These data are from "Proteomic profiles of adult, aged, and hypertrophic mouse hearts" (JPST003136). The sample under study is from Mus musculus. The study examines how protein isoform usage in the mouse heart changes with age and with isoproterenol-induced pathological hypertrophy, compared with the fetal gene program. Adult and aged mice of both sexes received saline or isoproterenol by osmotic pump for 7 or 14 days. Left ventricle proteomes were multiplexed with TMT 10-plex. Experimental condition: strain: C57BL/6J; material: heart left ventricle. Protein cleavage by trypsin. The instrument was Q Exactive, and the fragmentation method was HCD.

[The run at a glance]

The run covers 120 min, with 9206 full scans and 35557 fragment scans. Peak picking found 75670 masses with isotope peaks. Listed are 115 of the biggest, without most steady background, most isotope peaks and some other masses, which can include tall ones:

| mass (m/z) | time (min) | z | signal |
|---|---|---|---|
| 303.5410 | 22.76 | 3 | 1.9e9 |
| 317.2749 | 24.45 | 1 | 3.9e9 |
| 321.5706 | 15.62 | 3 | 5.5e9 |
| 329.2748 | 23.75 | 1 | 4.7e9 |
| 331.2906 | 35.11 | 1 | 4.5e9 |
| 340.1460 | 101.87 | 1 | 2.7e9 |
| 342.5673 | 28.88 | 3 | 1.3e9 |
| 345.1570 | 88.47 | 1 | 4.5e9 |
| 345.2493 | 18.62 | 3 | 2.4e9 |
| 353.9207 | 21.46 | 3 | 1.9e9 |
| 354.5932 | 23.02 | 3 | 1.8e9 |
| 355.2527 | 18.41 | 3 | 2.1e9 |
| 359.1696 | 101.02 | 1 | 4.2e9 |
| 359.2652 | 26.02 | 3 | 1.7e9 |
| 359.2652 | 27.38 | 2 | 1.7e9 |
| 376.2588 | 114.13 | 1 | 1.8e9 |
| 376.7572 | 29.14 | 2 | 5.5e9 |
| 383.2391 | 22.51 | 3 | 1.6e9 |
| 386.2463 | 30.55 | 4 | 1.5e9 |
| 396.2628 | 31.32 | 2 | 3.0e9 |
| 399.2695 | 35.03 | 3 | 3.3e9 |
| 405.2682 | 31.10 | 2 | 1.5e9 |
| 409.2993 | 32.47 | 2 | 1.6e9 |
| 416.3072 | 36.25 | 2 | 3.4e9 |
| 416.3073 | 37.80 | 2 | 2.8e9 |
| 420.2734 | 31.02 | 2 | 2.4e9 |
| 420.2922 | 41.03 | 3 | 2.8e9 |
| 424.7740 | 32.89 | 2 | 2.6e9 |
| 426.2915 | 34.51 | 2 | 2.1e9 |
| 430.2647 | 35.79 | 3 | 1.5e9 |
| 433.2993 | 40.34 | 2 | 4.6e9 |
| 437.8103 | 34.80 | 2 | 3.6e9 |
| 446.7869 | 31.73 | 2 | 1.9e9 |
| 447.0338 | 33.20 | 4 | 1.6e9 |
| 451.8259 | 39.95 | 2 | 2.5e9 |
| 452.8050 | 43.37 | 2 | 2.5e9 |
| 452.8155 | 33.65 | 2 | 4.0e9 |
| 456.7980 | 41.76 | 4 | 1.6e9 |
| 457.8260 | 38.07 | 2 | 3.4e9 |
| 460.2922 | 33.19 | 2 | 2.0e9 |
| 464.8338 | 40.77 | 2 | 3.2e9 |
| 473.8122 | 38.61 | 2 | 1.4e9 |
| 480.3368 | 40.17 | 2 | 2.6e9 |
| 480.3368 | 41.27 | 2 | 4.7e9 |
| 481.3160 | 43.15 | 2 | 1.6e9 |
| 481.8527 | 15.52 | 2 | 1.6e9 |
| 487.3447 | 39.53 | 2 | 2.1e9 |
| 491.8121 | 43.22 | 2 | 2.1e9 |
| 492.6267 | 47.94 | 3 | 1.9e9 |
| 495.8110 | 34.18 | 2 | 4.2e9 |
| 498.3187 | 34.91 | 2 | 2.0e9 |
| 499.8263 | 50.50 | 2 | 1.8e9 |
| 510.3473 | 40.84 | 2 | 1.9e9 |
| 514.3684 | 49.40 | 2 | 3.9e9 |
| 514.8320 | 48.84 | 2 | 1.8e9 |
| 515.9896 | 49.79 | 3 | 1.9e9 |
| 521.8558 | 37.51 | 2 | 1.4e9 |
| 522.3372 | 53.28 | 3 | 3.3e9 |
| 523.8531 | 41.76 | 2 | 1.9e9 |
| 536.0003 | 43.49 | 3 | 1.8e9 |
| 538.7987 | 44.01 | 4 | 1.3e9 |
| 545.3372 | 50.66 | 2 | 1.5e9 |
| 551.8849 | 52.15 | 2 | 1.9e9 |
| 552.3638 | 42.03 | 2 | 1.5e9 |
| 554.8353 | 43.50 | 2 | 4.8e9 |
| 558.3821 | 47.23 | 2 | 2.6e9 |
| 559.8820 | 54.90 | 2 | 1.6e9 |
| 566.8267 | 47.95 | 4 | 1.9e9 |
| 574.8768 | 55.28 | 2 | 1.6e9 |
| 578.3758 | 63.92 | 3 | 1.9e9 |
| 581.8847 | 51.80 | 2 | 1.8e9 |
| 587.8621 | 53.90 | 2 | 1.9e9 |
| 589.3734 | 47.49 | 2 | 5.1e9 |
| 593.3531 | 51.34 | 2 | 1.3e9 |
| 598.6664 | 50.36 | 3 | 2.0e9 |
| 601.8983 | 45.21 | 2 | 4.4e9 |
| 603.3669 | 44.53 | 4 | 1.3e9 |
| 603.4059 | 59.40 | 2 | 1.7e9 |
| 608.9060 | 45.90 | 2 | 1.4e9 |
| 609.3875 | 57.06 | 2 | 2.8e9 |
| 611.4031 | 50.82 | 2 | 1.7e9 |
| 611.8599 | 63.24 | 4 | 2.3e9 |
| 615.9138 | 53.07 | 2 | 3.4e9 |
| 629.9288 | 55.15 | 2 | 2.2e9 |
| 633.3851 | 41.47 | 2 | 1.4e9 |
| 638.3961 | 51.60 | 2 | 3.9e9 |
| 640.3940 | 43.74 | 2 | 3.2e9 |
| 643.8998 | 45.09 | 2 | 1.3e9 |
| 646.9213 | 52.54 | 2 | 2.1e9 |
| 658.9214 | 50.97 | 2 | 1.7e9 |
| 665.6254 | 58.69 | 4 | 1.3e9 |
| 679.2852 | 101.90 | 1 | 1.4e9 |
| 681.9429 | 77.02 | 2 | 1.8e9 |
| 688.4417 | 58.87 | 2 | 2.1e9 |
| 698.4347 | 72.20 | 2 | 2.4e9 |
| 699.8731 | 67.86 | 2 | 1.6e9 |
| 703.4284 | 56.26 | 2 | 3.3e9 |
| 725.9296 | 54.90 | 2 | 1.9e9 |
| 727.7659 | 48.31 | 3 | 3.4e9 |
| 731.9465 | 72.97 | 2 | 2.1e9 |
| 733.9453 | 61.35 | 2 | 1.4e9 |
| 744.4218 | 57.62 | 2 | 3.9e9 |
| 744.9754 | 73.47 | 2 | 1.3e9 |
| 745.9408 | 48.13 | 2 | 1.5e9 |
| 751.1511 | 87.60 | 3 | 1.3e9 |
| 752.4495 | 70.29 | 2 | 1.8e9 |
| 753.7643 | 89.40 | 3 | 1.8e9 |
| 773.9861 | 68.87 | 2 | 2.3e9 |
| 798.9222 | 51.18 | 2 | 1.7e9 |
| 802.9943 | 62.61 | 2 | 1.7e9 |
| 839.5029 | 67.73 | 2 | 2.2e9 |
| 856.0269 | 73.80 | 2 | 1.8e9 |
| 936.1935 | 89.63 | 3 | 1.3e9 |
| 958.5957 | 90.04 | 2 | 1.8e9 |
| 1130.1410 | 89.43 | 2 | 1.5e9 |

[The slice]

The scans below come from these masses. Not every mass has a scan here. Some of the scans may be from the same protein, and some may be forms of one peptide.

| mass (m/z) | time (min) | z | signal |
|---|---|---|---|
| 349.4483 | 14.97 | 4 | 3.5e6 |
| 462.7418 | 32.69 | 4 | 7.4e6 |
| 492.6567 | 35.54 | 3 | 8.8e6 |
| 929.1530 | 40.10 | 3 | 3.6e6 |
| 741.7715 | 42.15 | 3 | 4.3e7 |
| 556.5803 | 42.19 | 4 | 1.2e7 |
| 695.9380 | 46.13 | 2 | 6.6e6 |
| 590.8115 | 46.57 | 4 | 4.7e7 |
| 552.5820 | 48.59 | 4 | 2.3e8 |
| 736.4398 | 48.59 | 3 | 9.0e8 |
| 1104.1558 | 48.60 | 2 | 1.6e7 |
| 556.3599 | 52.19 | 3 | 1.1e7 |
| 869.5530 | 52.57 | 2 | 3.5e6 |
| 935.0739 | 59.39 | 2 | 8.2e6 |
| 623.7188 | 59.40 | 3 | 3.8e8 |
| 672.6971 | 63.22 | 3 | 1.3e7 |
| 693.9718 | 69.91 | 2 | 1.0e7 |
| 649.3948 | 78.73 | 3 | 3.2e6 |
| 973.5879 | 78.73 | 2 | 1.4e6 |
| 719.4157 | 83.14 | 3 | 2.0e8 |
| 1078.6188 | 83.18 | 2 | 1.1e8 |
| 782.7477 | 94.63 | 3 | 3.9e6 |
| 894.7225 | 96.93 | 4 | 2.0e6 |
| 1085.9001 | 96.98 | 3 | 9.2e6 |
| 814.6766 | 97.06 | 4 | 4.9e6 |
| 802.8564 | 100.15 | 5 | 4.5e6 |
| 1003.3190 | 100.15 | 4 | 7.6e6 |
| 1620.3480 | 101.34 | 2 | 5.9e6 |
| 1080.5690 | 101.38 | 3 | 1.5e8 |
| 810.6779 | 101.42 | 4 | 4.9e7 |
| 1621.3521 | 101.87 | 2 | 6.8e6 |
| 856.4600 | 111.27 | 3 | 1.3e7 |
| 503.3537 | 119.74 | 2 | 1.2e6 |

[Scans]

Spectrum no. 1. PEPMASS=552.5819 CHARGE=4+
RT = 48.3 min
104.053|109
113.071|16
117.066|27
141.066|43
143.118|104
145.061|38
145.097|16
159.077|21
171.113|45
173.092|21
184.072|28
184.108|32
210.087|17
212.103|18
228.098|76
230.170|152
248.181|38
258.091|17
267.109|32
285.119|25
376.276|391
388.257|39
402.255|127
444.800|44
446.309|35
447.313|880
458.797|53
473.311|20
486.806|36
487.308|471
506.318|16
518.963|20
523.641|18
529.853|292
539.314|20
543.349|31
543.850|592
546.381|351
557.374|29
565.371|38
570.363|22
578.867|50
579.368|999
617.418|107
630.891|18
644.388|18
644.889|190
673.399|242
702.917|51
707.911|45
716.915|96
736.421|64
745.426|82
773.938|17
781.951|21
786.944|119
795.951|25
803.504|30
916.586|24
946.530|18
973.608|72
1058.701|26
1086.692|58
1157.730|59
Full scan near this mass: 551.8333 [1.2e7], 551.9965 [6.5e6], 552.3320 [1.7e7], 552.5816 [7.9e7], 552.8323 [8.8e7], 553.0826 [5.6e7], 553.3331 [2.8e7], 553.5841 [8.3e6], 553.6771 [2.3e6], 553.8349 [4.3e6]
Ions assigned: 104.05 is Imm-M | 117.07 is int(GS-CO) | 141.07 is int(GT-H2O) | 143.12 is int(IG-CO) | 145.06 is int(GS) | 145.10 is int(TA-CO) | 159.08 is int(GT) | 171.11 is int(IG) | 173.09 is int(TA) | 230.17 is whole tag | 376.28 is y1 | 402.26 is b3^2+ | 447.31 is y2 | 458.80 is b4^2+ | 487.31 is b5^2+ | 543.85 is b6^2+ | 546.38 is y3 | 570.36 is b7-H2O^2+ | 579.37 is b7^2+ | 617.42 is y4 | 644.89 is b8^2+ | 673.40 is b9^2+ | 707.91 is b10-H2O^2+ | 716.92 is b10^2+ | 736.42 is b11-H2O^2+ | 745.43 is b11^2+ | 786.94 is b12-H2O^2+ | 795.95 is b12^2+ | 803.50 is b3 | 916.59 is b4 | 973.61 is b5 | 1058.70 is a6 | 1086.69 is b6 | 1157.73 is b7
Suggested sequence: [TMT6plex]-K[TMT6plex]SEIGIAMGSGTAVAK[TMT6plex] [secure]

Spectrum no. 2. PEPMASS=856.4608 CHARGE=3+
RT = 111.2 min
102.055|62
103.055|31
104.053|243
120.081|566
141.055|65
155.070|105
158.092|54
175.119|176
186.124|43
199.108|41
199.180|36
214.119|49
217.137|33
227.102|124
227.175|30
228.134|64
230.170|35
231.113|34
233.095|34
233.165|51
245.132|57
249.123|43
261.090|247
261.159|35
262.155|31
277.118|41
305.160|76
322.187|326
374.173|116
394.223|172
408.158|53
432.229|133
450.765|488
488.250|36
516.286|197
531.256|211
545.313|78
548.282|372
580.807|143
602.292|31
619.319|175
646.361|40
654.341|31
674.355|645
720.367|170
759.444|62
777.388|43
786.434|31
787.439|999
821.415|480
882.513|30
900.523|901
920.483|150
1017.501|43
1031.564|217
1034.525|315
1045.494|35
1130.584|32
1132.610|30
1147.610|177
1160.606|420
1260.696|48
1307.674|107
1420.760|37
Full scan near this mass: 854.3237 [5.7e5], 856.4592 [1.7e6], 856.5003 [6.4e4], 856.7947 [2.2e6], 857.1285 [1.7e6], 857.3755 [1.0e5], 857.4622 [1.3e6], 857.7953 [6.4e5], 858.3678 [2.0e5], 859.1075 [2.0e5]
Ions assigned: 102.06 is Imm-E | 104.05 is Imm-M | 120.08 is Imm-F | 158.09 is y1-NH3 | 175.12 is y1 | 186.12 is int(NV-CO) | 199.11 is int(PE-CO) | 199.18 is int(IL-CO) | 214.12 is int(NV) | 217.14 is int(LM-CO) | 227.10 is int(PE) | 227.18 is int(IL) | 228.13 is int(LN) | 230.17 is whole tag | 233.10 is int(ME-CO) | 233.17 is int(FL-CO) | 245.13 is int(LM) | 249.12 is int(EF-CO) | 261.09 is int(ME) | 261.16 is int(FL) | 277.12 is int(EF) | 305.16 is y2-NH3 | 322.19 is y2 | 374.17 is int(LME) | 408.16 is int(MEF) | 432.23 is b2 | 531.26 is y4-NH3 | 545.31 is b3 | 548.28 is y4 | 602.29 is y5-NH3 | 619.32 is y5 | 646.36 is a4 | 674.36 is b4 | 720.37 is y6 | 759.44 is a5 | 787.44 is b5 | 821.42 is y7 | 882.51 is b6-H2O | 900.52 is b6 | 920.48 is y8 | 1017.50 is y9-NH3 | 1031.56 is b7 | 1034.53 is y9 | 1130.58 is y10-NH3 | 1132.61 is a8 | 1147.61 is y10 | 1160.61 is b8 | 1260.70 is y11 | 1307.67 is b9 | 1420.76 is b10
Suggested sequence: [TMT6plex]-SDIEILMEFLLNVTTAPEFR [secure]

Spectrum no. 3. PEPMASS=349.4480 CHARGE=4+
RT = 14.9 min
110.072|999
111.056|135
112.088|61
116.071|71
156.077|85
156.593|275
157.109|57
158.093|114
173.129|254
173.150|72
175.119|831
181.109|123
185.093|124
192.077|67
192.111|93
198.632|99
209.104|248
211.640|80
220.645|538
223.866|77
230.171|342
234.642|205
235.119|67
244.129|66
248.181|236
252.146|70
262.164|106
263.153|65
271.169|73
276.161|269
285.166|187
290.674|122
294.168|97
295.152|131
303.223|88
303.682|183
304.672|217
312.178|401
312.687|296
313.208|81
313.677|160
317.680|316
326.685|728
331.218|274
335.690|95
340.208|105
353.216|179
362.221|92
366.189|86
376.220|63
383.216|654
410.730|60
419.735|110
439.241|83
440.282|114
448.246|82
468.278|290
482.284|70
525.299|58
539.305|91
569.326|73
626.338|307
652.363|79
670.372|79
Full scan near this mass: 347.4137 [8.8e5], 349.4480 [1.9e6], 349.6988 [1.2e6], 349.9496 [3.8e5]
Ions assigned: 110.07 is Imm-H | 112.09 is Imm-R-NH3 | 156.59 is y2^2+ | 157.11 is y1-H2O | 158.09 is y1-NH3 | 175.12 is y1 | 181.11 is int(AH-CO) | 192.11 is y3^2+ | 209.10 is int(AH) | 230.17 is whole tag | 234.64 is b2^2+ | 244.13 is int(VSG) | 285.17 is b3^2+ | 294.17 is y2-H2O | 295.15 is y2-NH3 | 303.22 is a1 | 312.18 is y2 | 326.69 is b4-H2O^2+ | 331.22 is b1 | 335.69 is b4^2+ | 366.19 is y3-NH3 | 376.22 is b5-H2O^2+ | 383.22 is y3 | 419.74 is b6-H2O^2+ | 440.28 is a2 | 448.25 is b7-H2O^2+ | 468.28 is b2 | 482.28 is y4 | 539.31 is y5 | 569.33 is b3 | 626.34 is y6 | 652.36 is b4-H2O | 670.37 is b4
Suggested sequence: [TMT6plex]-THTTVSGVAHR [secure]

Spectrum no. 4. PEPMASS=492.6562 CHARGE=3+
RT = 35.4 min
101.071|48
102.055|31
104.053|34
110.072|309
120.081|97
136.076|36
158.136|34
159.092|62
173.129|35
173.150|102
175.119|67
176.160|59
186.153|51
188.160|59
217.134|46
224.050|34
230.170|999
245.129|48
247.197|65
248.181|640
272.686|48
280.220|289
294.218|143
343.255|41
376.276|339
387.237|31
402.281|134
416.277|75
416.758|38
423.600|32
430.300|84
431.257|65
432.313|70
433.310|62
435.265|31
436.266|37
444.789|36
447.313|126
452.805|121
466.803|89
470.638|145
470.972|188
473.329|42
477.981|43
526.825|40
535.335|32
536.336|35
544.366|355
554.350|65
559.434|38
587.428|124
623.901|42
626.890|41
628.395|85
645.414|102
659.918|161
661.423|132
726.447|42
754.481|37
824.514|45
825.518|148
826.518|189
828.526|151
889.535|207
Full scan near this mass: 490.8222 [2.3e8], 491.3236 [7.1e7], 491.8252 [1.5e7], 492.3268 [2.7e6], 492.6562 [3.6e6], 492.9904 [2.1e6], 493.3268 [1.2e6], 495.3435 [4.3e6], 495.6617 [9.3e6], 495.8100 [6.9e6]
Ions assigned: 120.08 is Imm-F | 230.17 is whole tag | 272.69 is y3^2+ | 294.22 is b1^2+ | 376.28 is y1 | 416.28 is b3^2+ | 436.27 is y6-H2O^2+ | 447.31 is y2 | 466.80 is b4^2+ | 544.37 is y3 | 559.43 is a1 | 587.43 is b1 | 645.41 is y4 | 889.54 is y6
Suggested sequence: [TMT6plex]-K[TMT6plex]PFTPAK[TMT6plex] [secure]

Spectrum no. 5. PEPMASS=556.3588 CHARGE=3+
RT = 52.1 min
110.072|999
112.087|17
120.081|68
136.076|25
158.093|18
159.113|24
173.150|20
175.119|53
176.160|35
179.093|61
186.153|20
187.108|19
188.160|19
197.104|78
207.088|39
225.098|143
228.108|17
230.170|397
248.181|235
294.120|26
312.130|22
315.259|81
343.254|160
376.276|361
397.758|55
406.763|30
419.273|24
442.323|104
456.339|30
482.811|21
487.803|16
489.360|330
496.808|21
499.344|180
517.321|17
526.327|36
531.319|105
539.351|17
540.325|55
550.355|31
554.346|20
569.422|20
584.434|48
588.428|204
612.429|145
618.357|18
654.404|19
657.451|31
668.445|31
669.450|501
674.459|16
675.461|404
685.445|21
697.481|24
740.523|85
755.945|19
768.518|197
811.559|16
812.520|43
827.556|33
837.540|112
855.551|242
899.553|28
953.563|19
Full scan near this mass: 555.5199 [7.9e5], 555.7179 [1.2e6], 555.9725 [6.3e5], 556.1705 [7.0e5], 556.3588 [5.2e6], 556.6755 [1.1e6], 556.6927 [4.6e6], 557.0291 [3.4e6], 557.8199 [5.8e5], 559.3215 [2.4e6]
Ions assigned: 110.07 is Imm-H | 159.11 is int(VS-CO) | 187.11 is int(VS) | 197.10 is int(SH-CO) | 207.09 is int(SH-H2O) | 225.10 is int(SH) | 230.17 is whole tag | 294.12 is int(SHS-H2O) | 312.13 is int(SHS) | 315.26 is a1 | 343.25 is b1 | 376.28 is y1 | 397.76 is y5-H2O^2+ | 406.76 is y5^2+ | 442.32 is b2 | 487.80 is b8-H2O^2+ | 489.36 is y2 | 496.81 is b8^2+ | 499.34 is b3 | 531.32 is b9-H2O^2+ | 540.33 is b9^2+ | 550.36 is parent-H2O^3+ | 584.43 is a4 | 588.43 is y3 | 612.43 is b4 | 654.40 is y11-NH3^2+ | 657.45 is y4-H2O | 669.45 is b5 | 675.46 is y4 | 740.52 is a6 | 768.52 is b6 | 812.52 is y5 | 827.56 is a7 | 837.54 is b7-H2O | 855.55 is b7 | 899.55 is y6
Suggested sequence: [TMT6plex]-LVGLGVSHSVLK[TMT6plex] [secure]

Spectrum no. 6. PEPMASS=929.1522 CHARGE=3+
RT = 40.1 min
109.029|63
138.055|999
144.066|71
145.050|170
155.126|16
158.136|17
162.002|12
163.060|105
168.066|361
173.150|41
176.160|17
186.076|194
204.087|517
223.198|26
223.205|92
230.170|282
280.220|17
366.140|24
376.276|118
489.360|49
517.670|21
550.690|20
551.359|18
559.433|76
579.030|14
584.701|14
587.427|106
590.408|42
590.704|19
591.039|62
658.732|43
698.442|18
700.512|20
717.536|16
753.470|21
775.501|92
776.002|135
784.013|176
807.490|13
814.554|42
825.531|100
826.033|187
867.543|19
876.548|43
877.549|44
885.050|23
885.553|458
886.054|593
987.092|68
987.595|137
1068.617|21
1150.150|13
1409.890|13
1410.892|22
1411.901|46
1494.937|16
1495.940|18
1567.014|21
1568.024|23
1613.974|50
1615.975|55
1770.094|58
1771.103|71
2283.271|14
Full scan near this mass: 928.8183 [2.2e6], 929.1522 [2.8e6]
Ions assigned: 138.06 is HexNAc fragment | 144.07 is HexNAc fragment | 168.07 is HexNAc-2H2O | 186.08 is HexNAc-H2O | 204.09 is HexNAc | 230.17 is whole tag | 366.14 is HexHexNAc | 376.28 is y1 | 489.36 is y2 | 559.43 is a1 | 587.43 is b1 | 590.41 is y3 | 590.70 is Y1^3+ | 591.04 is Y1^3+ isotope | 700.51 is b2 | 753.47 is y4 | 784.01 is Y0^2+ | 814.55 is b3 | 885.55 is Y1^2+ | 886.05 is Y1^2+ isotope | 987.09 is Y2^2+ | 987.60 is Y2^2+ isotope | 1567.01 is Y0 | 1568.02 is Y0 isotope | 1770.09 is Y1 | 1771.10 is Y1 isotope
Suggested sequence: [TMT6plex]-K[TMT6plex]LN[Glycan:HexNAc2Hex5]YTLK[TMT6plex] as its M+2 isotope [probable]

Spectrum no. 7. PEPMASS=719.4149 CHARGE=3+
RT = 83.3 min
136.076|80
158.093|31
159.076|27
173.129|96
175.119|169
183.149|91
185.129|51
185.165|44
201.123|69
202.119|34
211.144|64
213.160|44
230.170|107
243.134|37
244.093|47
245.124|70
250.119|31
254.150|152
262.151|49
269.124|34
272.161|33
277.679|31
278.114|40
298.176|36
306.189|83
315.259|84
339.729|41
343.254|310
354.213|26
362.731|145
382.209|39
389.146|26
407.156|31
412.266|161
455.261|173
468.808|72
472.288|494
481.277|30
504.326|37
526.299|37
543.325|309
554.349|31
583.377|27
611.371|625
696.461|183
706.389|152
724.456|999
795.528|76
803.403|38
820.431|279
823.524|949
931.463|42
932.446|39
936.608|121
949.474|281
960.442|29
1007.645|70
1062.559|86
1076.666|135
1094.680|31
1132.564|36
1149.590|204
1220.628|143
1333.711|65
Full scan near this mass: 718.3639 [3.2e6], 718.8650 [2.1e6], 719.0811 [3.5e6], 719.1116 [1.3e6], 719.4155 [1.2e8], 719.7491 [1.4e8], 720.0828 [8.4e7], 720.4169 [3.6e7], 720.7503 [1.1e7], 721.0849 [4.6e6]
Ions assigned: 136.08 is Imm-Y | 158.09 is y1-NH3 | 159.08 is int(AS) | 173.13 is int(SL-CO) | 175.12 is y1 | 183.15 is int(PL-CO) | 185.13 is int(IA) | 185.17 is int(LV-CO) | 201.12 is int(SL) | 211.14 is int(PL) | 213.16 is int(LV) | 230.17 is whole tag | 243.13 is int(LE) | 244.09 is int(EN) | 245.12 is y2-NH3 | 250.12 is int(NY-CO) | 254.15 is int(IAS-H2O) | 262.15 is y2 | 269.12 is int(PNG) | 272.16 is int(IAS) | 278.11 is int(NY) | 298.18 is int(PLS) | 315.26 is a1 | 343.25 is b1 | 382.21 is int(PNGL) | 389.15 is int(ENY-H2O) | 407.16 is int(ENY) | 455.26 is y4-NH3 | 472.29 is y4 | 481.28 is int(PNGLV) | 526.30 is y5-NH3 | 543.33 is y5 | 554.35 is b3 | 583.38 is a4 | 611.37 is b4 | 696.46 is a5 | 706.39 is y6 | 724.46 is b5 | 795.53 is a6 | 803.40 is y7-NH3 | 820.43 is y7 | 823.52 is b6 | 931.46 is y8-H2O | 932.45 is y8-NH3 | 936.61 is b7 | 949.47 is y8 | 1007.65 is b8 | 1062.56 is y9 | 1076.67 is b9-H2O | 1094.68 is b9 | 1132.56 is y10-NH3 | 1149.59 is y10 | 1220.63 is y11 | 1333.71 is y12
Suggested sequence: [TMT6plex]-LPNGLVIASLENYAPLSR [secure]

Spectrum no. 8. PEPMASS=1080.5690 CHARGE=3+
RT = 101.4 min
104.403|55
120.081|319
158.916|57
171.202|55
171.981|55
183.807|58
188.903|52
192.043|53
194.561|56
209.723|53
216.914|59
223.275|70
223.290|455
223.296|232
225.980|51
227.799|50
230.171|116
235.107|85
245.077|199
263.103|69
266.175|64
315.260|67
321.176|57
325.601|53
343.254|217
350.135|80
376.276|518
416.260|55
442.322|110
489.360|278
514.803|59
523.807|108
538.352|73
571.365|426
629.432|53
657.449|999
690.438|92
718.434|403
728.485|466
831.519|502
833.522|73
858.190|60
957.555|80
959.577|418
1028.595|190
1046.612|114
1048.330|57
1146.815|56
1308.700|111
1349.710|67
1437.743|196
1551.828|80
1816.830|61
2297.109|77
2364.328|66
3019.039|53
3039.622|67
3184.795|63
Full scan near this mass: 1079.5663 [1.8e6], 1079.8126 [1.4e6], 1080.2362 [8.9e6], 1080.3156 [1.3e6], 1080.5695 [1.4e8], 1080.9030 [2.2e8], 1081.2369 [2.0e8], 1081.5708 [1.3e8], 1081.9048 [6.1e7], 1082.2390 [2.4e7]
Ions assigned: 120.08 is Imm-F | 230.17 is whole tag | 235.11 is int(SF) | 245.08 is int(DE) | 263.10 is int(FD) | 315.26 is a1 | 343.25 is b1 | 350.14 is int(SFD) | 376.28 is y1 | 442.32 is b2 | 489.36 is y2 | 571.37 is b3 | 657.45 is y4 | 690.44 is a4 | 718.43 is b4 | 728.49 is y5 | 831.52 is b5 | 957.56 is y7 | 959.58 is b6 | 1028.60 is b7-H2O | 1046.61 is b7 | 1308.70 is b9 | 1437.74 is b10
Suggested sequence: [TMT6plex]-IVEFLQSFDEITAMTGDGVNDAPALK[TMT6plex] [secure]

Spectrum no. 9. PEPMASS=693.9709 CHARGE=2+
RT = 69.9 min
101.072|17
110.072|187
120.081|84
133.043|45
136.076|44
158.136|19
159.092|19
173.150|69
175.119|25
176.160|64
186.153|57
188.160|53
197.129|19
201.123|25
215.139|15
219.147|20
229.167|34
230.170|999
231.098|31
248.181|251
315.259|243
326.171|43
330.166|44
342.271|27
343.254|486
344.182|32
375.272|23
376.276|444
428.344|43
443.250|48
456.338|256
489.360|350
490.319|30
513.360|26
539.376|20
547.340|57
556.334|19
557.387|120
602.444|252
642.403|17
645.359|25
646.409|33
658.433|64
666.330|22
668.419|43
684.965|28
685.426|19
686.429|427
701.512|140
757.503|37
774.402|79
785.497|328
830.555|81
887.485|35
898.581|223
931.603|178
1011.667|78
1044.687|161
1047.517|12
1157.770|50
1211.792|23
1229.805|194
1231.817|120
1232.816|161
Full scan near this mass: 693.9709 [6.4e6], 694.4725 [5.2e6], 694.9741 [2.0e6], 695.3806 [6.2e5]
Ions assigned: 197.13 is int(LT-H2O) | 215.14 is int(LT) | 230.17 is whole tag | 231.10 is int(TE) | 315.26 is a1 | 326.17 is int(LTE-H2O) | 330.17 is int(TEV) | 343.25 is b1 | 344.18 is int(LTE) | 376.28 is y1 | 428.34 is a2 | 443.25 is int(LTEV) | 456.34 is b2 | 489.36 is y2 | 539.38 is b3-H2O | 557.39 is b3 | 602.44 is y3 | 658.43 is a4 | 668.42 is b4-H2O | 684.97 is parent-H2O^2+ | 686.43 is b4 | 701.51 is y4 | 757.50 is a5 | 785.50 is b5 | 830.56 is y5 | 898.58 is b6 | 931.60 is y6 | 1011.67 is b7 | 1044.69 is y7
Suggested sequence: [TMT6plex]-LLTEVILK[TMT6plex] [secure]

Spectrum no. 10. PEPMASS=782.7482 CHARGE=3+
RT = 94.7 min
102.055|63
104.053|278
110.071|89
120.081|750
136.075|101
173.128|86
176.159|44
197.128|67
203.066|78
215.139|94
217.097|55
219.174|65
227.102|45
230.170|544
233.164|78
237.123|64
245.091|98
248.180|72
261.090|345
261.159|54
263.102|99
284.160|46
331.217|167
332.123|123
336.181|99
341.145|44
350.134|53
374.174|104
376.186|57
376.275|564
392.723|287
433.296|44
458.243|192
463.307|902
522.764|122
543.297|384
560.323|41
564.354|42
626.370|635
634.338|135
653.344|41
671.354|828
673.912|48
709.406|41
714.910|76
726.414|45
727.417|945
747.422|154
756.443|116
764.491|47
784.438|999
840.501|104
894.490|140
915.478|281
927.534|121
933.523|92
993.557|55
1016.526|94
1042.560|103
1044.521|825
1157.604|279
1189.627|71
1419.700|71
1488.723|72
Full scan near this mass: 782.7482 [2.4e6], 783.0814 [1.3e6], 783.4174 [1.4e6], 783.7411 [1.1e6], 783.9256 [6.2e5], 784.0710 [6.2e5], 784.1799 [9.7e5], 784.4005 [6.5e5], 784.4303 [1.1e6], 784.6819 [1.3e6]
Ions assigned: 102.06 is Imm-E | 104.05 is Imm-M | 120.08 is Imm-F | 136.08 is Imm-Y | 197.13 is int(IT-H2O) | 203.07 is int(DS) | 215.14 is int(IT) | 230.17 is whole tag | 233.16 is int(LF-CO) | 261.09 is int(ME) | 261.16 is int(LF) | 263.10 is int(FD) | 331.22 is b1 | 332.12 is int(FDS-H2O) | 341.15 is int(PDQ) | 350.13 is int(FDS) | 374.17 is int(IME) | 376.19 is int(LFD) | 376.28 is y1 | 463.31 is y2 | 543.30 is b3 | 626.37 is y3 | 653.34 is b4-H2O | 671.35 is b4 | 709.41 is y4-H2O | 727.42 is y4 | 756.44 is a5 | 784.44 is b5 | 840.50 is y5 | 915.48 is b6 | 927.53 is y6 | 1016.53 is a7 | 1042.56 is y7 | 1044.52 is b7 | 1157.60 is b8 | 1189.63 is y8 | 1419.70 is b10 | 1488.72 is b11-H2O
Suggested sequence: [TMT6plex]-TPDQIMELFDSITYSK[TMT6plex] [secure]

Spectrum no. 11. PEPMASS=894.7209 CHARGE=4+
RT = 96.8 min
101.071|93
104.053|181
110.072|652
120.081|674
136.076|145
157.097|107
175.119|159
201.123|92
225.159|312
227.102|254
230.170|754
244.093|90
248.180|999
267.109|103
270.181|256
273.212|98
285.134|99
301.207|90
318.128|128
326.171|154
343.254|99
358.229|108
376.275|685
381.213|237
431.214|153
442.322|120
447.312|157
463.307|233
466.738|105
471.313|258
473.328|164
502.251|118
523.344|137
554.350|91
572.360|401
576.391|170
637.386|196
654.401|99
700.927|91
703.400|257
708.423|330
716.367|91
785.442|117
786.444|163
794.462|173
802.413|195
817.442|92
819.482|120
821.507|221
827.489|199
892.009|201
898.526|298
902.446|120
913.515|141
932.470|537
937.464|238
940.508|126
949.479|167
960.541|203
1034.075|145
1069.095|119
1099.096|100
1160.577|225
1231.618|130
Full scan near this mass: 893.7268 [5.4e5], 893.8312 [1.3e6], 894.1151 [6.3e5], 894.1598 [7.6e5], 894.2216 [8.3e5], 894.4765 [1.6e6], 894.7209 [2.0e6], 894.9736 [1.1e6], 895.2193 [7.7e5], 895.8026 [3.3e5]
Ions assigned: 104.05 is Imm-M | 110.07 is Imm-H | 120.08 is Imm-F | 136.08 is Imm-Y | 230.17 is whole tag | 273.21 is a1 | 301.21 is b1 | 376.28 is y1 | 447.31 is y2 | 794.46 is y5 | 937.46 is b6
Suggested sequence: [TMT6plex]-AYNMLDIIHAVIDEREFFEIMPSYAK[TMT6plex] as its M+2 isotope [uncertain]

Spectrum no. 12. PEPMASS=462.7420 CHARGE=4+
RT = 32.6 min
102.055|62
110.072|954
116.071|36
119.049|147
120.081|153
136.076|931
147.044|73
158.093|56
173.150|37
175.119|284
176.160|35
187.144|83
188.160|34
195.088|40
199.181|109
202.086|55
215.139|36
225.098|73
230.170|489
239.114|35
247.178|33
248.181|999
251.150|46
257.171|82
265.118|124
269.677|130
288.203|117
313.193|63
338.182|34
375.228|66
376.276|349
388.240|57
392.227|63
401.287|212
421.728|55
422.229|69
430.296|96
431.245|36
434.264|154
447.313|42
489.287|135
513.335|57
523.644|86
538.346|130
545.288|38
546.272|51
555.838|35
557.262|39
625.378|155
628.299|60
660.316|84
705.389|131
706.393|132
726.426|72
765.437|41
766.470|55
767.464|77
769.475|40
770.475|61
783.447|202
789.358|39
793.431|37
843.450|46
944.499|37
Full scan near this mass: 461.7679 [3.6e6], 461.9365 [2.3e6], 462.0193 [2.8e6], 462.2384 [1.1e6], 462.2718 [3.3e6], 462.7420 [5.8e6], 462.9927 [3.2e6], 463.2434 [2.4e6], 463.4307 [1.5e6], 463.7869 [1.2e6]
Ions assigned: 102.06 is Imm-E | 110.07 is Imm-H | 136.08 is Imm-Y | 158.09 is y1-NH3 | 175.12 is y1 | 225.10 is int(SH) | 230.17 is whole tag | 251.15 is int(HL) | 269.68 is y4^2+ | 288.20 is y2 | 313.19 is y5^2+ | 338.18 is int(SHL) | 392.23 is y7^2+ | 401.29 is y3 | 538.35 is y4 | 625.38 is y5 | 726.43 is y6 | 765.44 is y7-H2O | 783.45 is y7
Suggested sequence: [TMT6plex]-YEDSNNLGTSHLLR [secure]

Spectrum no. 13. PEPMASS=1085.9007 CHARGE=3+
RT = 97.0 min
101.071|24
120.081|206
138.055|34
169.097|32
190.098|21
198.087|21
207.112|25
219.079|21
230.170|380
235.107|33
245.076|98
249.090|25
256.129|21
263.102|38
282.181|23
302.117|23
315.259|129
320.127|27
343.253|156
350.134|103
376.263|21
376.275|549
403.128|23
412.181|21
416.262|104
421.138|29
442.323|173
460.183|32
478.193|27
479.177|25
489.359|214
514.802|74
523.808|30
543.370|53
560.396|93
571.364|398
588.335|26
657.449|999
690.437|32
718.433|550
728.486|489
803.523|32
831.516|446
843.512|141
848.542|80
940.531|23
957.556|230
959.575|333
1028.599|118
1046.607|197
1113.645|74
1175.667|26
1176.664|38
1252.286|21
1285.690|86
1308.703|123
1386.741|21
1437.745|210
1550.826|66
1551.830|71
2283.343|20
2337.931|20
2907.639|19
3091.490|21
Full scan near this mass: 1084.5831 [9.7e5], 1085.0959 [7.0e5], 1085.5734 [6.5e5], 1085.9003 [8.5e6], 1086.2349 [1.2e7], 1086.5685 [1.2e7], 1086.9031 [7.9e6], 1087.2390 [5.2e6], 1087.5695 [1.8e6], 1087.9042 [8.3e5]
Compared with scan 8, this peptide measures about 16.00 Da heavier. Shared peaks include that scan's b7, b9, b10, y1, y2, y4, y5 and y7.
Ions assigned: 101.07 is Imm-Q | 120.08 is Imm-F | 169.10 is int(AP) | 207.11 is int(SF-CO) | 219.08 is int(AM[Oxidation]) | 230.17 is whole tag | 235.11 is int(SF) | 245.08 is int(DE) | 249.09 is int(M[Oxidation]T) | 263.10 is int(FD) | 282.18 is int(PAL) | 302.12 is int(TAM[Oxidation]-H2O) | 315.26 is a1 | 320.13 is int(TAM[Oxidation]) | 343.25 is b1 | 350.13 is int(SFD) | 376.28 is y1 | 421.14 is int(M[Oxidation]TGD) | 442.32 is b2 | 478.19 is int(QSFD) | 479.18 is int(SFDE) | 489.36 is y2 | 543.37 is a3 | 560.40 is y3 | 571.36 is b3 | 657.45 is y4 | 690.44 is a4 | 718.43 is b4 | 728.49 is y5 | 803.52 is a5 | 831.52 is b5 | 843.51 is y6 | 940.53 is y7-NH3 | 957.56 is y7 | 959.58 is b6 | 1028.60 is b7-H2O | 1046.61 is b7 | 1113.65 is y9 | 1175.67 is b8-H2O | 1176.66 is b8-H2O isotope | 1285.69 is y11 | 1308.70 is b9 | 1386.74 is y12 | 1437.75 is b10 | 1550.83 is b11 | 1551.83 is b11 isotope
Suggested sequence: [TMT6plex]-IVEFLQSFDEITAM[Oxidation]TGDGVNDAPALK[TMT6plex] [secure]

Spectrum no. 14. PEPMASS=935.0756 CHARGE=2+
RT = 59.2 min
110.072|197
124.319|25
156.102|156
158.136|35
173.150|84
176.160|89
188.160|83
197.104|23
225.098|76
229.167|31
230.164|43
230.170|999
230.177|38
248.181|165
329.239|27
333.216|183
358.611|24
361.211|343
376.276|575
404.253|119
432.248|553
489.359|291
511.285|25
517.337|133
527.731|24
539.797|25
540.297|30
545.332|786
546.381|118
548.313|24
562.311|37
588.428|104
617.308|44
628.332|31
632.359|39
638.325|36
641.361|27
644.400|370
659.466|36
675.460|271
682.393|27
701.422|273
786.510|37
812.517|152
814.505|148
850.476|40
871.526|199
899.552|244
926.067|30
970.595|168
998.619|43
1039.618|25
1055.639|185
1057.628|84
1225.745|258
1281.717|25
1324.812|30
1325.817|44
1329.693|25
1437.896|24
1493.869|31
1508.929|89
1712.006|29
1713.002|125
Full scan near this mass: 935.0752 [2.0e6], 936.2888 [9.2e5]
Compared with scan 5, this peptide measures about 202.08 Da heavier. Shared peaks include that scan's y1, y2, y3, y4, y5 and y6. Moved by the same mass: scan 5's b1 to 545.33 (b3 here), b2 to 644.40 (b4 here), b3 to 701.42 (b5 here), b4 to 814.51 (b6 here), b5 to 871.53 (b7 here).
Ions assigned: 110.07 is Imm-H | 197.10 is int(SH-CO) | 225.10 is int(SH) | 230.17 is whole tag | 333.22 is a1 | 361.21 is b1 | 376.28 is y1 | 404.25 is a2 | 432.25 is b2 | 489.36 is y2 | 517.34 is a3 | 545.33 is b3 | 588.43 is y3 | 632.36 is b11-H2O^2+ | 641.36 is b11^2+ | 644.40 is b4 | 675.46 is y4 | 701.42 is b5 | 786.51 is a6 | 812.52 is y5 | 814.51 is b6 | 871.53 is b7 | 899.55 is y6 | 926.07 is parent-H2O^2+ | 970.60 is b8 | 998.62 is y7 | 1039.62 is b9-H2O | 1055.64 is y8 | 1057.63 is b9 | 1225.75 is y10 | 1281.72 is b11 | 1324.81 is y11 | 1325.82 is y11 isotope | 1437.90 is y12 | 1493.87 is b13 | 1508.93 is y13
Suggested sequence: [TMT6plex]-MALVGLGVSHSVLK[TMT6plex] [secure]

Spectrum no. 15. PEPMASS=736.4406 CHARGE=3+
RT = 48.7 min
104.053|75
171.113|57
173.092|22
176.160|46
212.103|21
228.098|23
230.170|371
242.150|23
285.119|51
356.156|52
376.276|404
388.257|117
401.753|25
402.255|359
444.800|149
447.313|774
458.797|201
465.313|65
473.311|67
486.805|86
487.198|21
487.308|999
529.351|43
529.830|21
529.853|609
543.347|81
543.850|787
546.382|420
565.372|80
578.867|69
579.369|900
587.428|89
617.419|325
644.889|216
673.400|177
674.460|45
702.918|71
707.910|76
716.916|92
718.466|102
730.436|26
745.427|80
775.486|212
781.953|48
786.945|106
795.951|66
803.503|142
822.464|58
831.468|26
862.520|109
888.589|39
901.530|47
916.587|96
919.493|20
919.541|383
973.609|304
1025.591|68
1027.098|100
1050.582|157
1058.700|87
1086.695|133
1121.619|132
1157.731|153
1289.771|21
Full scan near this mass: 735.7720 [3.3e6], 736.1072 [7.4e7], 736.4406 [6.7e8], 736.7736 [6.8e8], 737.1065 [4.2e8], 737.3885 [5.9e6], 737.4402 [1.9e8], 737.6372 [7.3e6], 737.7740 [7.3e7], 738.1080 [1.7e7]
The same neutral mass as scan 1, in a different charge state and at about the same time. Recurring here: that scan's b9^2+, b10^2+, b11^2+, b12^2+, y1, y2, y3 and y4.
Ions assigned: 104.05 is Imm-M | 171.11 is int(IG) | 173.09 is int(TA) | 230.17 is whole tag | 242.15 is int(GIA) | 376.28 is y1 | 402.26 is b3^2+ | 447.31 is y2 | 458.80 is b4^2+ | 487.31 is b5^2+ | 529.35 is y3-NH3 | 543.85 is b6^2+ | 546.38 is y3 | 579.37 is b7^2+ | 587.43 is b1 | 617.42 is y4 | 644.89 is b8^2+ | 673.40 is b9^2+ | 674.46 is b2 | 707.91 is b10-H2O^2+ | 716.92 is b10^2+ | 718.47 is y5 | 730.44 is parent-H2O^3+ | 745.43 is b11^2+ | 775.49 is y6 | 786.95 is b12-H2O^2+ | 795.95 is b12^2+ | 803.50 is b3 | 822.46 is b13-H2O^2+ | 831.47 is b13^2+ | 862.52 is y7 | 888.59 is a4 | 901.53 is y8-H2O | 916.59 is b4 | 919.54 is y8 | 973.61 is b5 | 1050.58 is y9 | 1058.70 is a6 | 1086.70 is b6 | 1121.62 is y10 | 1157.73 is b7
Suggested sequence: [TMT6plex]-K[TMT6plex]SEIGIAMGSGTAVAK[TMT6plex] [secure]

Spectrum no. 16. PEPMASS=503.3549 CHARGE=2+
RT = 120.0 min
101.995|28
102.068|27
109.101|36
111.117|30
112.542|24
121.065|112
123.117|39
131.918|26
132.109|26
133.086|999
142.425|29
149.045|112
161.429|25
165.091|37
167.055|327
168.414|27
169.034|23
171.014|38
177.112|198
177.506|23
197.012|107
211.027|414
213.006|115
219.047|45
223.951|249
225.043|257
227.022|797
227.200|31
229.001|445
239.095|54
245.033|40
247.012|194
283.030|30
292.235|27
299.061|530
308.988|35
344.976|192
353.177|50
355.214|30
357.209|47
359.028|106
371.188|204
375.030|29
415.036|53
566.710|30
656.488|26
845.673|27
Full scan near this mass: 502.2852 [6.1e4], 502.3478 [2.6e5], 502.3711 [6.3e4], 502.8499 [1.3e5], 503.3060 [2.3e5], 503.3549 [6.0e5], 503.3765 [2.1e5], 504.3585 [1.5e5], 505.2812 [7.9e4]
Ions assigned: no ion series assigned
Suggested sequence: none found

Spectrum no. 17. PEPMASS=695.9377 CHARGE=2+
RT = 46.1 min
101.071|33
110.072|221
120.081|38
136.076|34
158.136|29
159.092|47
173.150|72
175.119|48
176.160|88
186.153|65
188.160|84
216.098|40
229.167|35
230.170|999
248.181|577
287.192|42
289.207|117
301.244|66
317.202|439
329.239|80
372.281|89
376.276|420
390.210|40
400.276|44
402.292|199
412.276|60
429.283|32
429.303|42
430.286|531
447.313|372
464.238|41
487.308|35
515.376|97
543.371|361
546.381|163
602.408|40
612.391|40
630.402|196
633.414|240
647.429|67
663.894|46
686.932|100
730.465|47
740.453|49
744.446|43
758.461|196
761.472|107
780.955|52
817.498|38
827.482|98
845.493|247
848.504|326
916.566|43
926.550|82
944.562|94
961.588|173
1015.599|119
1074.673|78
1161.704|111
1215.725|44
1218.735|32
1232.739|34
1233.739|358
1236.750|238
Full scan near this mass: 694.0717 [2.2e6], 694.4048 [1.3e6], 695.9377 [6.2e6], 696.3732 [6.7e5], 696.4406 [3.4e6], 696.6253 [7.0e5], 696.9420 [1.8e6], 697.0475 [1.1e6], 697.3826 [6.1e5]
Ions assigned: 101.07 is Imm-Q | 216.10 is int(SQ) | 230.17 is whole tag | 289.21 is a1 | 317.20 is b1 | 376.28 is y1 | 402.29 is a2 | 412.28 is b2-H2O | 429.30 is y2-H2O | 430.29 is b2 | 447.31 is y2 | 515.38 is a3 | 543.37 is b3 | 546.38 is y3 | 602.41 is a4 | 612.39 is b4-H2O | 630.40 is b4 | 633.41 is y4 | 686.93 is parent-H2O^2+ | 730.47 is a5 | 740.45 is b5-H2O | 744.45 is y5-NH3 | 758.46 is b5 | 761.47 is y5 | 817.50 is a6 | 827.48 is b6-H2O | 845.49 is b6 | 848.50 is y6 | 916.57 is a7 | 926.55 is b7-H2O | 944.56 is b7 | 961.59 is y7 | 1015.60 is b8 | 1074.67 is y8
Suggested sequence: [TMT6plex]-SLLSQSVAK[TMT6plex] [secure]

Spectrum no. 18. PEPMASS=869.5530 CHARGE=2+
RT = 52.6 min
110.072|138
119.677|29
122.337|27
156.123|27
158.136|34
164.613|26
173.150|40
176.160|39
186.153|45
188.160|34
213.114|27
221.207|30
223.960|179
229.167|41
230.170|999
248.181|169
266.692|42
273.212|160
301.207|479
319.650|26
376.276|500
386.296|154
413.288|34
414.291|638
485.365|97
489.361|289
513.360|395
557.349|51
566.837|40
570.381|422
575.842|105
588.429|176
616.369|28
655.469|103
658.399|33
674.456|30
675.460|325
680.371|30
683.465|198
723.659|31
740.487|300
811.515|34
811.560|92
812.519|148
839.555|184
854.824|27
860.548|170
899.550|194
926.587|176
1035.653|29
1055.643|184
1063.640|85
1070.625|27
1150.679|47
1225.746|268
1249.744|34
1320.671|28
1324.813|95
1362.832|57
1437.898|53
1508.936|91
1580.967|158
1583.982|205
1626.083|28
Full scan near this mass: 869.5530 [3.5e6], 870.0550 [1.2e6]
Against scan 5, the neutral mass is about 71.04 Da heavier. Recurring here: that scan's y1, y2, y3, y4, y5 and y6. Shifted by that mass: scan 5's b1 to 414.29 (b2 here), b2 to 513.36 (b3 here), b3 to 570.38 (b4 here), b4 to 683.47 (b5 here), b5 to 740.49 (b6 here).
Ions assigned: 110.07 is Imm-H | 230.17 is whole tag | 273.21 is a1 | 301.21 is b1 | 376.28 is y1 | 386.30 is a2 | 414.29 is b2 | 485.37 is a3 | 489.36 is y2 | 513.36 is b3 | 566.84 is b10-H2O^2+ | 570.38 is b4 | 575.84 is b10^2+ | 588.43 is y3 | 616.37 is b11-H2O^2+ | 655.47 is a5 | 675.46 is y4 | 683.47 is b5 | 740.49 is b6 | 811.56 is a7 | 812.52 is y5 | 839.56 is b7 | 860.55 is parent-H2O^2+ | 899.55 is y6 | 926.59 is b8 | 1035.65 is a9 | 1055.64 is y8 | 1063.64 is b9 | 1150.68 is b10 | 1225.75 is y10 | 1249.74 is b11 | 1324.81 is y11 | 1362.83 is b12 | 1437.90 is y12
Suggested sequence: [TMT6plex]-ALVGLGVSHSVLK[TMT6plex] [secure]

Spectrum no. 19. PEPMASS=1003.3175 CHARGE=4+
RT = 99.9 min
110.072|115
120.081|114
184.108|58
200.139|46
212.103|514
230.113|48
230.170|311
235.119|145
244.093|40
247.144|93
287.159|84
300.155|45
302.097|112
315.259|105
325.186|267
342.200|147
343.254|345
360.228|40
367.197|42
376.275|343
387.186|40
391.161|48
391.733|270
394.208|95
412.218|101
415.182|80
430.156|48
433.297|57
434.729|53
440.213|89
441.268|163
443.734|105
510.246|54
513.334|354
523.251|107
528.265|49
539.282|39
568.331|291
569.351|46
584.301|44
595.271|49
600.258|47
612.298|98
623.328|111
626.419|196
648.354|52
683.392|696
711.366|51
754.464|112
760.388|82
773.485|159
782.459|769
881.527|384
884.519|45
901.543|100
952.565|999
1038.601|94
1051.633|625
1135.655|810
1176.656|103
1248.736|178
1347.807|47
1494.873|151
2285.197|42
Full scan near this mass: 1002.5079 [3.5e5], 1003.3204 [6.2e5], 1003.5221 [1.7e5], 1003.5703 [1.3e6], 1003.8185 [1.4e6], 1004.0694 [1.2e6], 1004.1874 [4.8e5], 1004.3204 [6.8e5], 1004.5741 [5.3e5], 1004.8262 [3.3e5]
Ions assigned: 110.07 is Imm-H | 120.08 is Imm-F | 184.11 is int(PN-CO) | 212.10 is int(PN) | 230.17 is whole tag | 235.12 is int(PH) | 244.09 is int(EN) | 247.14 is int(VF) | 300.16 is int(EAV) | 302.10 is int(DAD) | 315.26 is a1 | 325.19 is int(PNL) | 342.20 is int(DLL) | 343.25 is b1 | 360.23 is int(LVF) | 376.28 is y1 | 387.19 is int(SEAV) | 412.22 is int(PNLS) | 415.18 is int(DADL) | 430.16 is int(QDAD) | 440.21 is int(PENV) | 441.27 is int(DLLV) | 510.25 is int(PHQF) | 513.33 is y2 | 539.28 is int(PENVV) | 568.33 is y7^2+ | 569.35 is b3 | 612.30 is int(PNLSEA) | 623.33 is int(PHQFI) | 626.42 is y3 | 683.39 is b4 | 754.46 is a5 | 760.39 is int(PHQFIH) | 773.49 is y4 | 782.46 is b5 | 881.53 is b6 | 884.52 is y5-NH3 | 901.54 is y5 | 952.57 is b7 | 1038.60 is y6 | 1051.63 is b8 | 1135.66 is y7 | 1248.74 is y8 | 1347.81 is y9 | 1494.87 is y10
Suggested sequence: [TMT6plex]-LPENVVAVPNLSEAVQDADLLVFVIPHQFIHK[TMT6plex] [secure]

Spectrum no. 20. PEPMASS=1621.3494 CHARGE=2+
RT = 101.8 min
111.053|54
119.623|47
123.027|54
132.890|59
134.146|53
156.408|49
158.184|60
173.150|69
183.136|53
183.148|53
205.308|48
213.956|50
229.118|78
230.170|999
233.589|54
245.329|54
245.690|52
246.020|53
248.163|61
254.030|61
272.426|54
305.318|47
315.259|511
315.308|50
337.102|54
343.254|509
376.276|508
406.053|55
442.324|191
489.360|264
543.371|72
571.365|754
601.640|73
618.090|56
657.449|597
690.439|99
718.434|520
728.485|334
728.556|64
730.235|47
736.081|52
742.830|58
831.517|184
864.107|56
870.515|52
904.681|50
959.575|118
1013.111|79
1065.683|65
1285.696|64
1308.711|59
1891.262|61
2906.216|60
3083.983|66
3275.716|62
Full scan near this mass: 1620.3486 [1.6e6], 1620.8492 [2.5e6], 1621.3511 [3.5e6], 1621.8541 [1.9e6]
Ions assigned: 229.12 is int(VE) | 230.17 is whole tag | 315.26 is a1 | 343.25 is b1 | 376.28 is y1 | 442.32 is b2 | 489.36 is y2 | 543.37 is a3 | 571.37 is b3 | 657.45 is y4 | 690.44 is a4 | 718.43 is b4 | 728.49 is y5 | 831.52 is b5 | 959.58 is b6 | 1285.70 is y11 | 1308.71 is b9
Suggested sequence: [TMT6plex]-IVEFLQSFDEITAMTGDGVNDAPALK[TMT6plex] as its M+2 isotope [probable]

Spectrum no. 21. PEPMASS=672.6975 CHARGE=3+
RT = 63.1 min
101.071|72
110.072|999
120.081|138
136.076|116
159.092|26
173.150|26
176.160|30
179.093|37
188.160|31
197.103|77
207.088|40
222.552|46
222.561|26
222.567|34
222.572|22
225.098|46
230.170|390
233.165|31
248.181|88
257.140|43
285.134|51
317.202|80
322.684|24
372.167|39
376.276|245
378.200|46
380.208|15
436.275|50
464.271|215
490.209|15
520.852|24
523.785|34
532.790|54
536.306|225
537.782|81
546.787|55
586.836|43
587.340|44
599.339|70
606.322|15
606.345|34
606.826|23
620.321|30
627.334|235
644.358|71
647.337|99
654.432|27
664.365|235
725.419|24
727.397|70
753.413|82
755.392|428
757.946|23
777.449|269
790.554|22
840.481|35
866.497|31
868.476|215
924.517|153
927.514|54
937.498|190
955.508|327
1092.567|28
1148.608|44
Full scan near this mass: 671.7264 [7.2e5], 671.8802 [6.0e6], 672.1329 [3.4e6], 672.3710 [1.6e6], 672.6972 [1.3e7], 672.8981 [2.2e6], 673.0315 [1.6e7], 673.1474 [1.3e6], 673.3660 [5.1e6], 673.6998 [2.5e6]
Ions assigned: 101.07 is Imm-Q | 110.07 is Imm-H | 120.08 is Imm-F | 136.08 is Imm-Y | 197.10 is int(SH-CO) | 207.09 is int(SH-H2O) | 225.10 is int(SH) | 230.17 is whole tag | 257.14 is int(HF-CO) | 285.13 is int(HF) | 317.20 is b1 | 372.17 is int(SHF) | 376.28 is y1 | 436.28 is a2 | 464.27 is b2 | 536.31 is y2 | 537.78 is b7-H2O^2+ | 546.79 is b7^2+ | 599.34 is a3 | 620.32 is b8^2+ | 627.33 is b3 | 647.34 is y3-NH3 | 664.37 is y3 | 727.40 is a4 | 755.39 is b4 | 777.45 is y4 | 840.48 is a5 | 868.48 is b5 | 924.52 is y5 | 927.51 is a6 | 937.50 is b6-H2O | 955.51 is b6 | 1092.57 is b7 | 1148.61 is y7
Suggested sequence: [TMT6plex]-SFYQLSHFLQC[Carbamidomethyl]K[TMT6plex] [secure]

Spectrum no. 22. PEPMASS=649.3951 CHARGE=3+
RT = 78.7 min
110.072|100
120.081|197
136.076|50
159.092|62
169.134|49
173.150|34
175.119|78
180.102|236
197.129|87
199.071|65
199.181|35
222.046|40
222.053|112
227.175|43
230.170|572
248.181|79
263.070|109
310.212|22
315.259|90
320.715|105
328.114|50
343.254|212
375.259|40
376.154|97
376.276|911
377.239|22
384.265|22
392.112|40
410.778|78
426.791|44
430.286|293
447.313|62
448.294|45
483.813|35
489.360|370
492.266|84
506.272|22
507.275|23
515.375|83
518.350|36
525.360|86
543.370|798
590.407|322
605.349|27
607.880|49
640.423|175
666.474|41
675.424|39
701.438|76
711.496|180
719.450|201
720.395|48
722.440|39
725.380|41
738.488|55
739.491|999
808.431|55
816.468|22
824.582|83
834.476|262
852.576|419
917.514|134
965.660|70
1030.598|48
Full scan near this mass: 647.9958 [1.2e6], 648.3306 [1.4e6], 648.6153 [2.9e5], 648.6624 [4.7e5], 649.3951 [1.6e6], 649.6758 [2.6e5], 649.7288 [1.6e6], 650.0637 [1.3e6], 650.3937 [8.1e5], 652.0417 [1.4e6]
Ions assigned: 169.13 is int(PV-CO) | 197.13 is int(PV) | 199.18 is int(IL-CO) | 227.18 is int(IL) | 230.17 is whole tag | 263.07 is int(M[Oxidation]D) | 310.21 is int(LPV) | 315.26 is a1 | 343.25 is b1 | 376.15 is int(LM[Oxidation]D) | 376.28 is y1 | 392.11 is int(M[Oxidation]DE) | 430.29 is b2 | 489.36 is y2 | 515.38 is a3 | 525.36 is b3-H2O | 543.37 is b3 | 590.41 is y3 | 640.42 is b4 | 701.44 is y4-H2O | 711.50 is a5 | 719.45 is y4 | 739.49 is b5 | 816.47 is y5-H2O | 824.58 is a6 | 834.48 is y5 | 852.58 is b6 | 917.51 is y6-CH4SO | 965.66 is b7 | 1030.60 is y7-CH4SO
Suggested sequence: [TMT6plex]-ISLPVILM[Oxidation]DETLK[TMT6plex] [secure]

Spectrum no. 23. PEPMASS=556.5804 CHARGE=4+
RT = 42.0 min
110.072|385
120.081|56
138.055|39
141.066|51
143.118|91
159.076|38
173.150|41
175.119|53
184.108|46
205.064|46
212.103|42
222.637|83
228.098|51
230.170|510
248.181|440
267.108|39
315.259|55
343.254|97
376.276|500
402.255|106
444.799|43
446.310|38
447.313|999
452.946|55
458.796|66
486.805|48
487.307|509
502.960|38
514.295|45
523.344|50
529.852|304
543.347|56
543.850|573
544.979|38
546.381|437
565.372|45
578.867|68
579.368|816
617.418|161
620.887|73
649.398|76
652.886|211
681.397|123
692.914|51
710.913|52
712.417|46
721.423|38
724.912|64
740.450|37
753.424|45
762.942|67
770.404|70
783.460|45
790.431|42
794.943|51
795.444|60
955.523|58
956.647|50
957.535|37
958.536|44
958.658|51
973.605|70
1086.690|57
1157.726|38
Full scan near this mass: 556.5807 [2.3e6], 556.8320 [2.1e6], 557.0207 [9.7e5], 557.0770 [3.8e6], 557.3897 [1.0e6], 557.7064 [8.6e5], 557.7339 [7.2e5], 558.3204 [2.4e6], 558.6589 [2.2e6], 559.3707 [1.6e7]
Against scan 15, this peptide measures about 15.99 Da heavier. The peaks in common include that scan's b6, b6^2+, b7, b7^2+, y1, y2, y3 and y4. Shifted by that mass, divided by the ion's charge: that scan's b8^2+ to 652.89, b9^2+ to 681.40, b10^2+ to 724.91, b11^2+ to 753.42.
Ions assigned: 141.07 is int(GT-H2O) | 159.08 is int(GT) | 205.06 is int(M[Oxidation]G) | 230.17 is whole tag | 376.28 is y1 | 402.26 is b3^2+ | 447.31 is y2 | 458.80 is b4^2+ | 487.31 is b5^2+ | 543.85 is b6^2+ | 546.38 is y3 | 579.37 is b7^2+ | 617.42 is y4 | 652.89 is b8^2+ | 681.40 is b9^2+ | 724.91 is b10^2+ | 753.42 is b11^2+ | 794.94 is b12-H2O^2+ | 795.44 is b12-H2O^2+ isotope | 973.61 is b5 | 1086.69 is b6 | 1157.73 is b7
Suggested sequence: [TMT6plex]-K[TMT6plex]SEIGIAM[Oxidation]GSGTAVAK[TMT6plex] [secure]

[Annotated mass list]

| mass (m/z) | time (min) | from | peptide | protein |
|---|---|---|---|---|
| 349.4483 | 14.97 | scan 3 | [TMT6plex]-THTTVSGVAHR | Pccb |
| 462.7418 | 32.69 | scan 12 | [TMT6plex]-YEDSNNLGTSHLLR | Uqcrc2 |
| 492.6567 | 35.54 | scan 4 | [TMT6plex]-K[TMT6plex]PFTPAK[TMT6plex] | Farsa |
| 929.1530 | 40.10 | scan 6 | [TMT6plex]-K[TMT6plex]LN[Glycan:HexNAc2Hex5]YTLK[TMT6plex] as its M+2 isotope | Anpep |
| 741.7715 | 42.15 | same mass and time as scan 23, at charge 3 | [TMT6plex]-K[TMT6plex]SEIGIAM[Oxidation]GSGTAVAK[TMT6plex] | Atp2a2 |
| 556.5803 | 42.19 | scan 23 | [TMT6plex]-K[TMT6plex]SEIGIAM[Oxidation]GSGTAVAK[TMT6plex] | Atp2a2 |
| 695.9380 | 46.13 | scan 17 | [TMT6plex]-SLLSQSVAK[TMT6plex] | Uqcrc2 |
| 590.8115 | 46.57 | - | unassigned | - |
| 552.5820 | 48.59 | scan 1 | [TMT6plex]-K[TMT6plex]SEIGIAMGSGTAVAK[TMT6plex] | Atp2a2 |
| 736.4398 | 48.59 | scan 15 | [TMT6plex]-K[TMT6plex]SEIGIAMGSGTAVAK[TMT6plex] | Atp2a2 |
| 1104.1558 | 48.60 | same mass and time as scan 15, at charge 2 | [TMT6plex]-K[TMT6plex]SEIGIAMGSGTAVAK[TMT6plex] | Atp2a2 |
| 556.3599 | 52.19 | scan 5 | [TMT6plex]-LVGLGVSHSVLK[TMT6plex] | Uqcrc2 |
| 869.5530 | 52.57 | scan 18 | [TMT6plex]-ALVGLGVSHSVLK[TMT6plex] | Uqcrc2 |
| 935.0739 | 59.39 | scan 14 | [TMT6plex]-MALVGLGVSHSVLK[TMT6plex] | Uqcrc2 |
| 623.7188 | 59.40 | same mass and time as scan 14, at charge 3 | [TMT6plex]-MALVGLGVSHSVLK[TMT6plex] | Uqcrc2 |
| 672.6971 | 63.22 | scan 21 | [TMT6plex]-SFYQLSHFLQC[Carbamidomethyl]K[TMT6plex] | Atp2a2 |
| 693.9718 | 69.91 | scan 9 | [TMT6plex]-LLTEVILK[TMT6plex] | Farsa |
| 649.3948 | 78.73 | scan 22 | [TMT6plex]-ISLPVILM[Oxidation]DETLK[TMT6plex] | Atp2a2 |
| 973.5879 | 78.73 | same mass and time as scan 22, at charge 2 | [TMT6plex]-ISLPVILM[Oxidation]DETLK[TMT6plex] | Atp2a2 |
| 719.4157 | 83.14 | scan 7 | [TMT6plex]-LPNGLVIASLENYAPLSR | Uqcrc2 |
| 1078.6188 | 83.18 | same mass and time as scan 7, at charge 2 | [TMT6plex]-LPNGLVIASLENYAPLSR | Uqcrc2 |
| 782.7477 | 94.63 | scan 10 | [TMT6plex]-TPDQIMELFDSITYSK[TMT6plex] | Anpep |
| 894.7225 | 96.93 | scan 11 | [TMT6plex]-AYNMLDIIHAVIDEREFFEIMPSYAK[TMT6plex] as its M+2 isotope (uncertain) | Pccb, if the peptide is right |
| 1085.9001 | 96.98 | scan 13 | [TMT6plex]-IVEFLQSFDEITAM[Oxidation]TGDGVNDAPALK[TMT6plex] | Atp2a2 |
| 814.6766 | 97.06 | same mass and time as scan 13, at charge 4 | [TMT6plex]-IVEFLQSFDEITAM[Oxidation]TGDGVNDAPALK[TMT6plex] | Atp2a2 |
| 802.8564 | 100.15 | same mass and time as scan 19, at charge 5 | [TMT6plex]-LPENVVAVPNLSEAVQDADLLVFVIPHQFIHK[TMT6plex] | Gpd1l |
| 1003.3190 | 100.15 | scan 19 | [TMT6plex]-LPENVVAVPNLSEAVQDADLLVFVIPHQFIHK[TMT6plex] | Gpd1l |
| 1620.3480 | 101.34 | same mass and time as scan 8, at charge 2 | [TMT6plex]-IVEFLQSFDEITAMTGDGVNDAPALK[TMT6plex] | Atp2a2 |
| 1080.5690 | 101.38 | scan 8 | [TMT6plex]-IVEFLQSFDEITAMTGDGVNDAPALK[TMT6plex] | Atp2a2 |
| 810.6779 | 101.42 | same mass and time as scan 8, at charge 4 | [TMT6plex]-IVEFLQSFDEITAMTGDGVNDAPALK[TMT6plex] | Atp2a2 |
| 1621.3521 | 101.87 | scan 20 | [TMT6plex]-IVEFLQSFDEITAMTGDGVNDAPALK[TMT6plex] as its M+2 isotope | Atp2a2 |
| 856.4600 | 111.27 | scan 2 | [TMT6plex]-SDIEILMEFLLNVTTAPEFR | Uqcrc2 |
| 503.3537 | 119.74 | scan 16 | unassigned | - |

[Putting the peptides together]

- Scans 1, 8, 13, 15, 20, 21, 22 and 23: 4 peptides of Sarcoplasmic/endoplasmic reticulum calcium ATPase 2 (Atp2a2, O55143). These scans cover residues 686-727, 865-876 and 972-984 of its 1044 residues.
- Scans 2, 5, 7, 12, 14, 17 and 18: 7 peptides of Cytochrome b-c1 complex subunit 2, mitochondrial (Uqcrc2, Q9DB77). These scans cover residues 43-60, 71-84, 128-147, 218-231 and 307-315 of its 453 residues.
- Scans 4 and 9: 2 peptides of Phenylalanine--tRNA ligase alpha subunit (Farsa, Q8C0C7). These scans cover residues 164-171 and 343-349 of its 508 residues.
- Scans 6 and 10: 2 peptides of Aminopeptidase N (Anpep, P97449). These scans cover residues 126-132 and 463-478 of its 966 residues.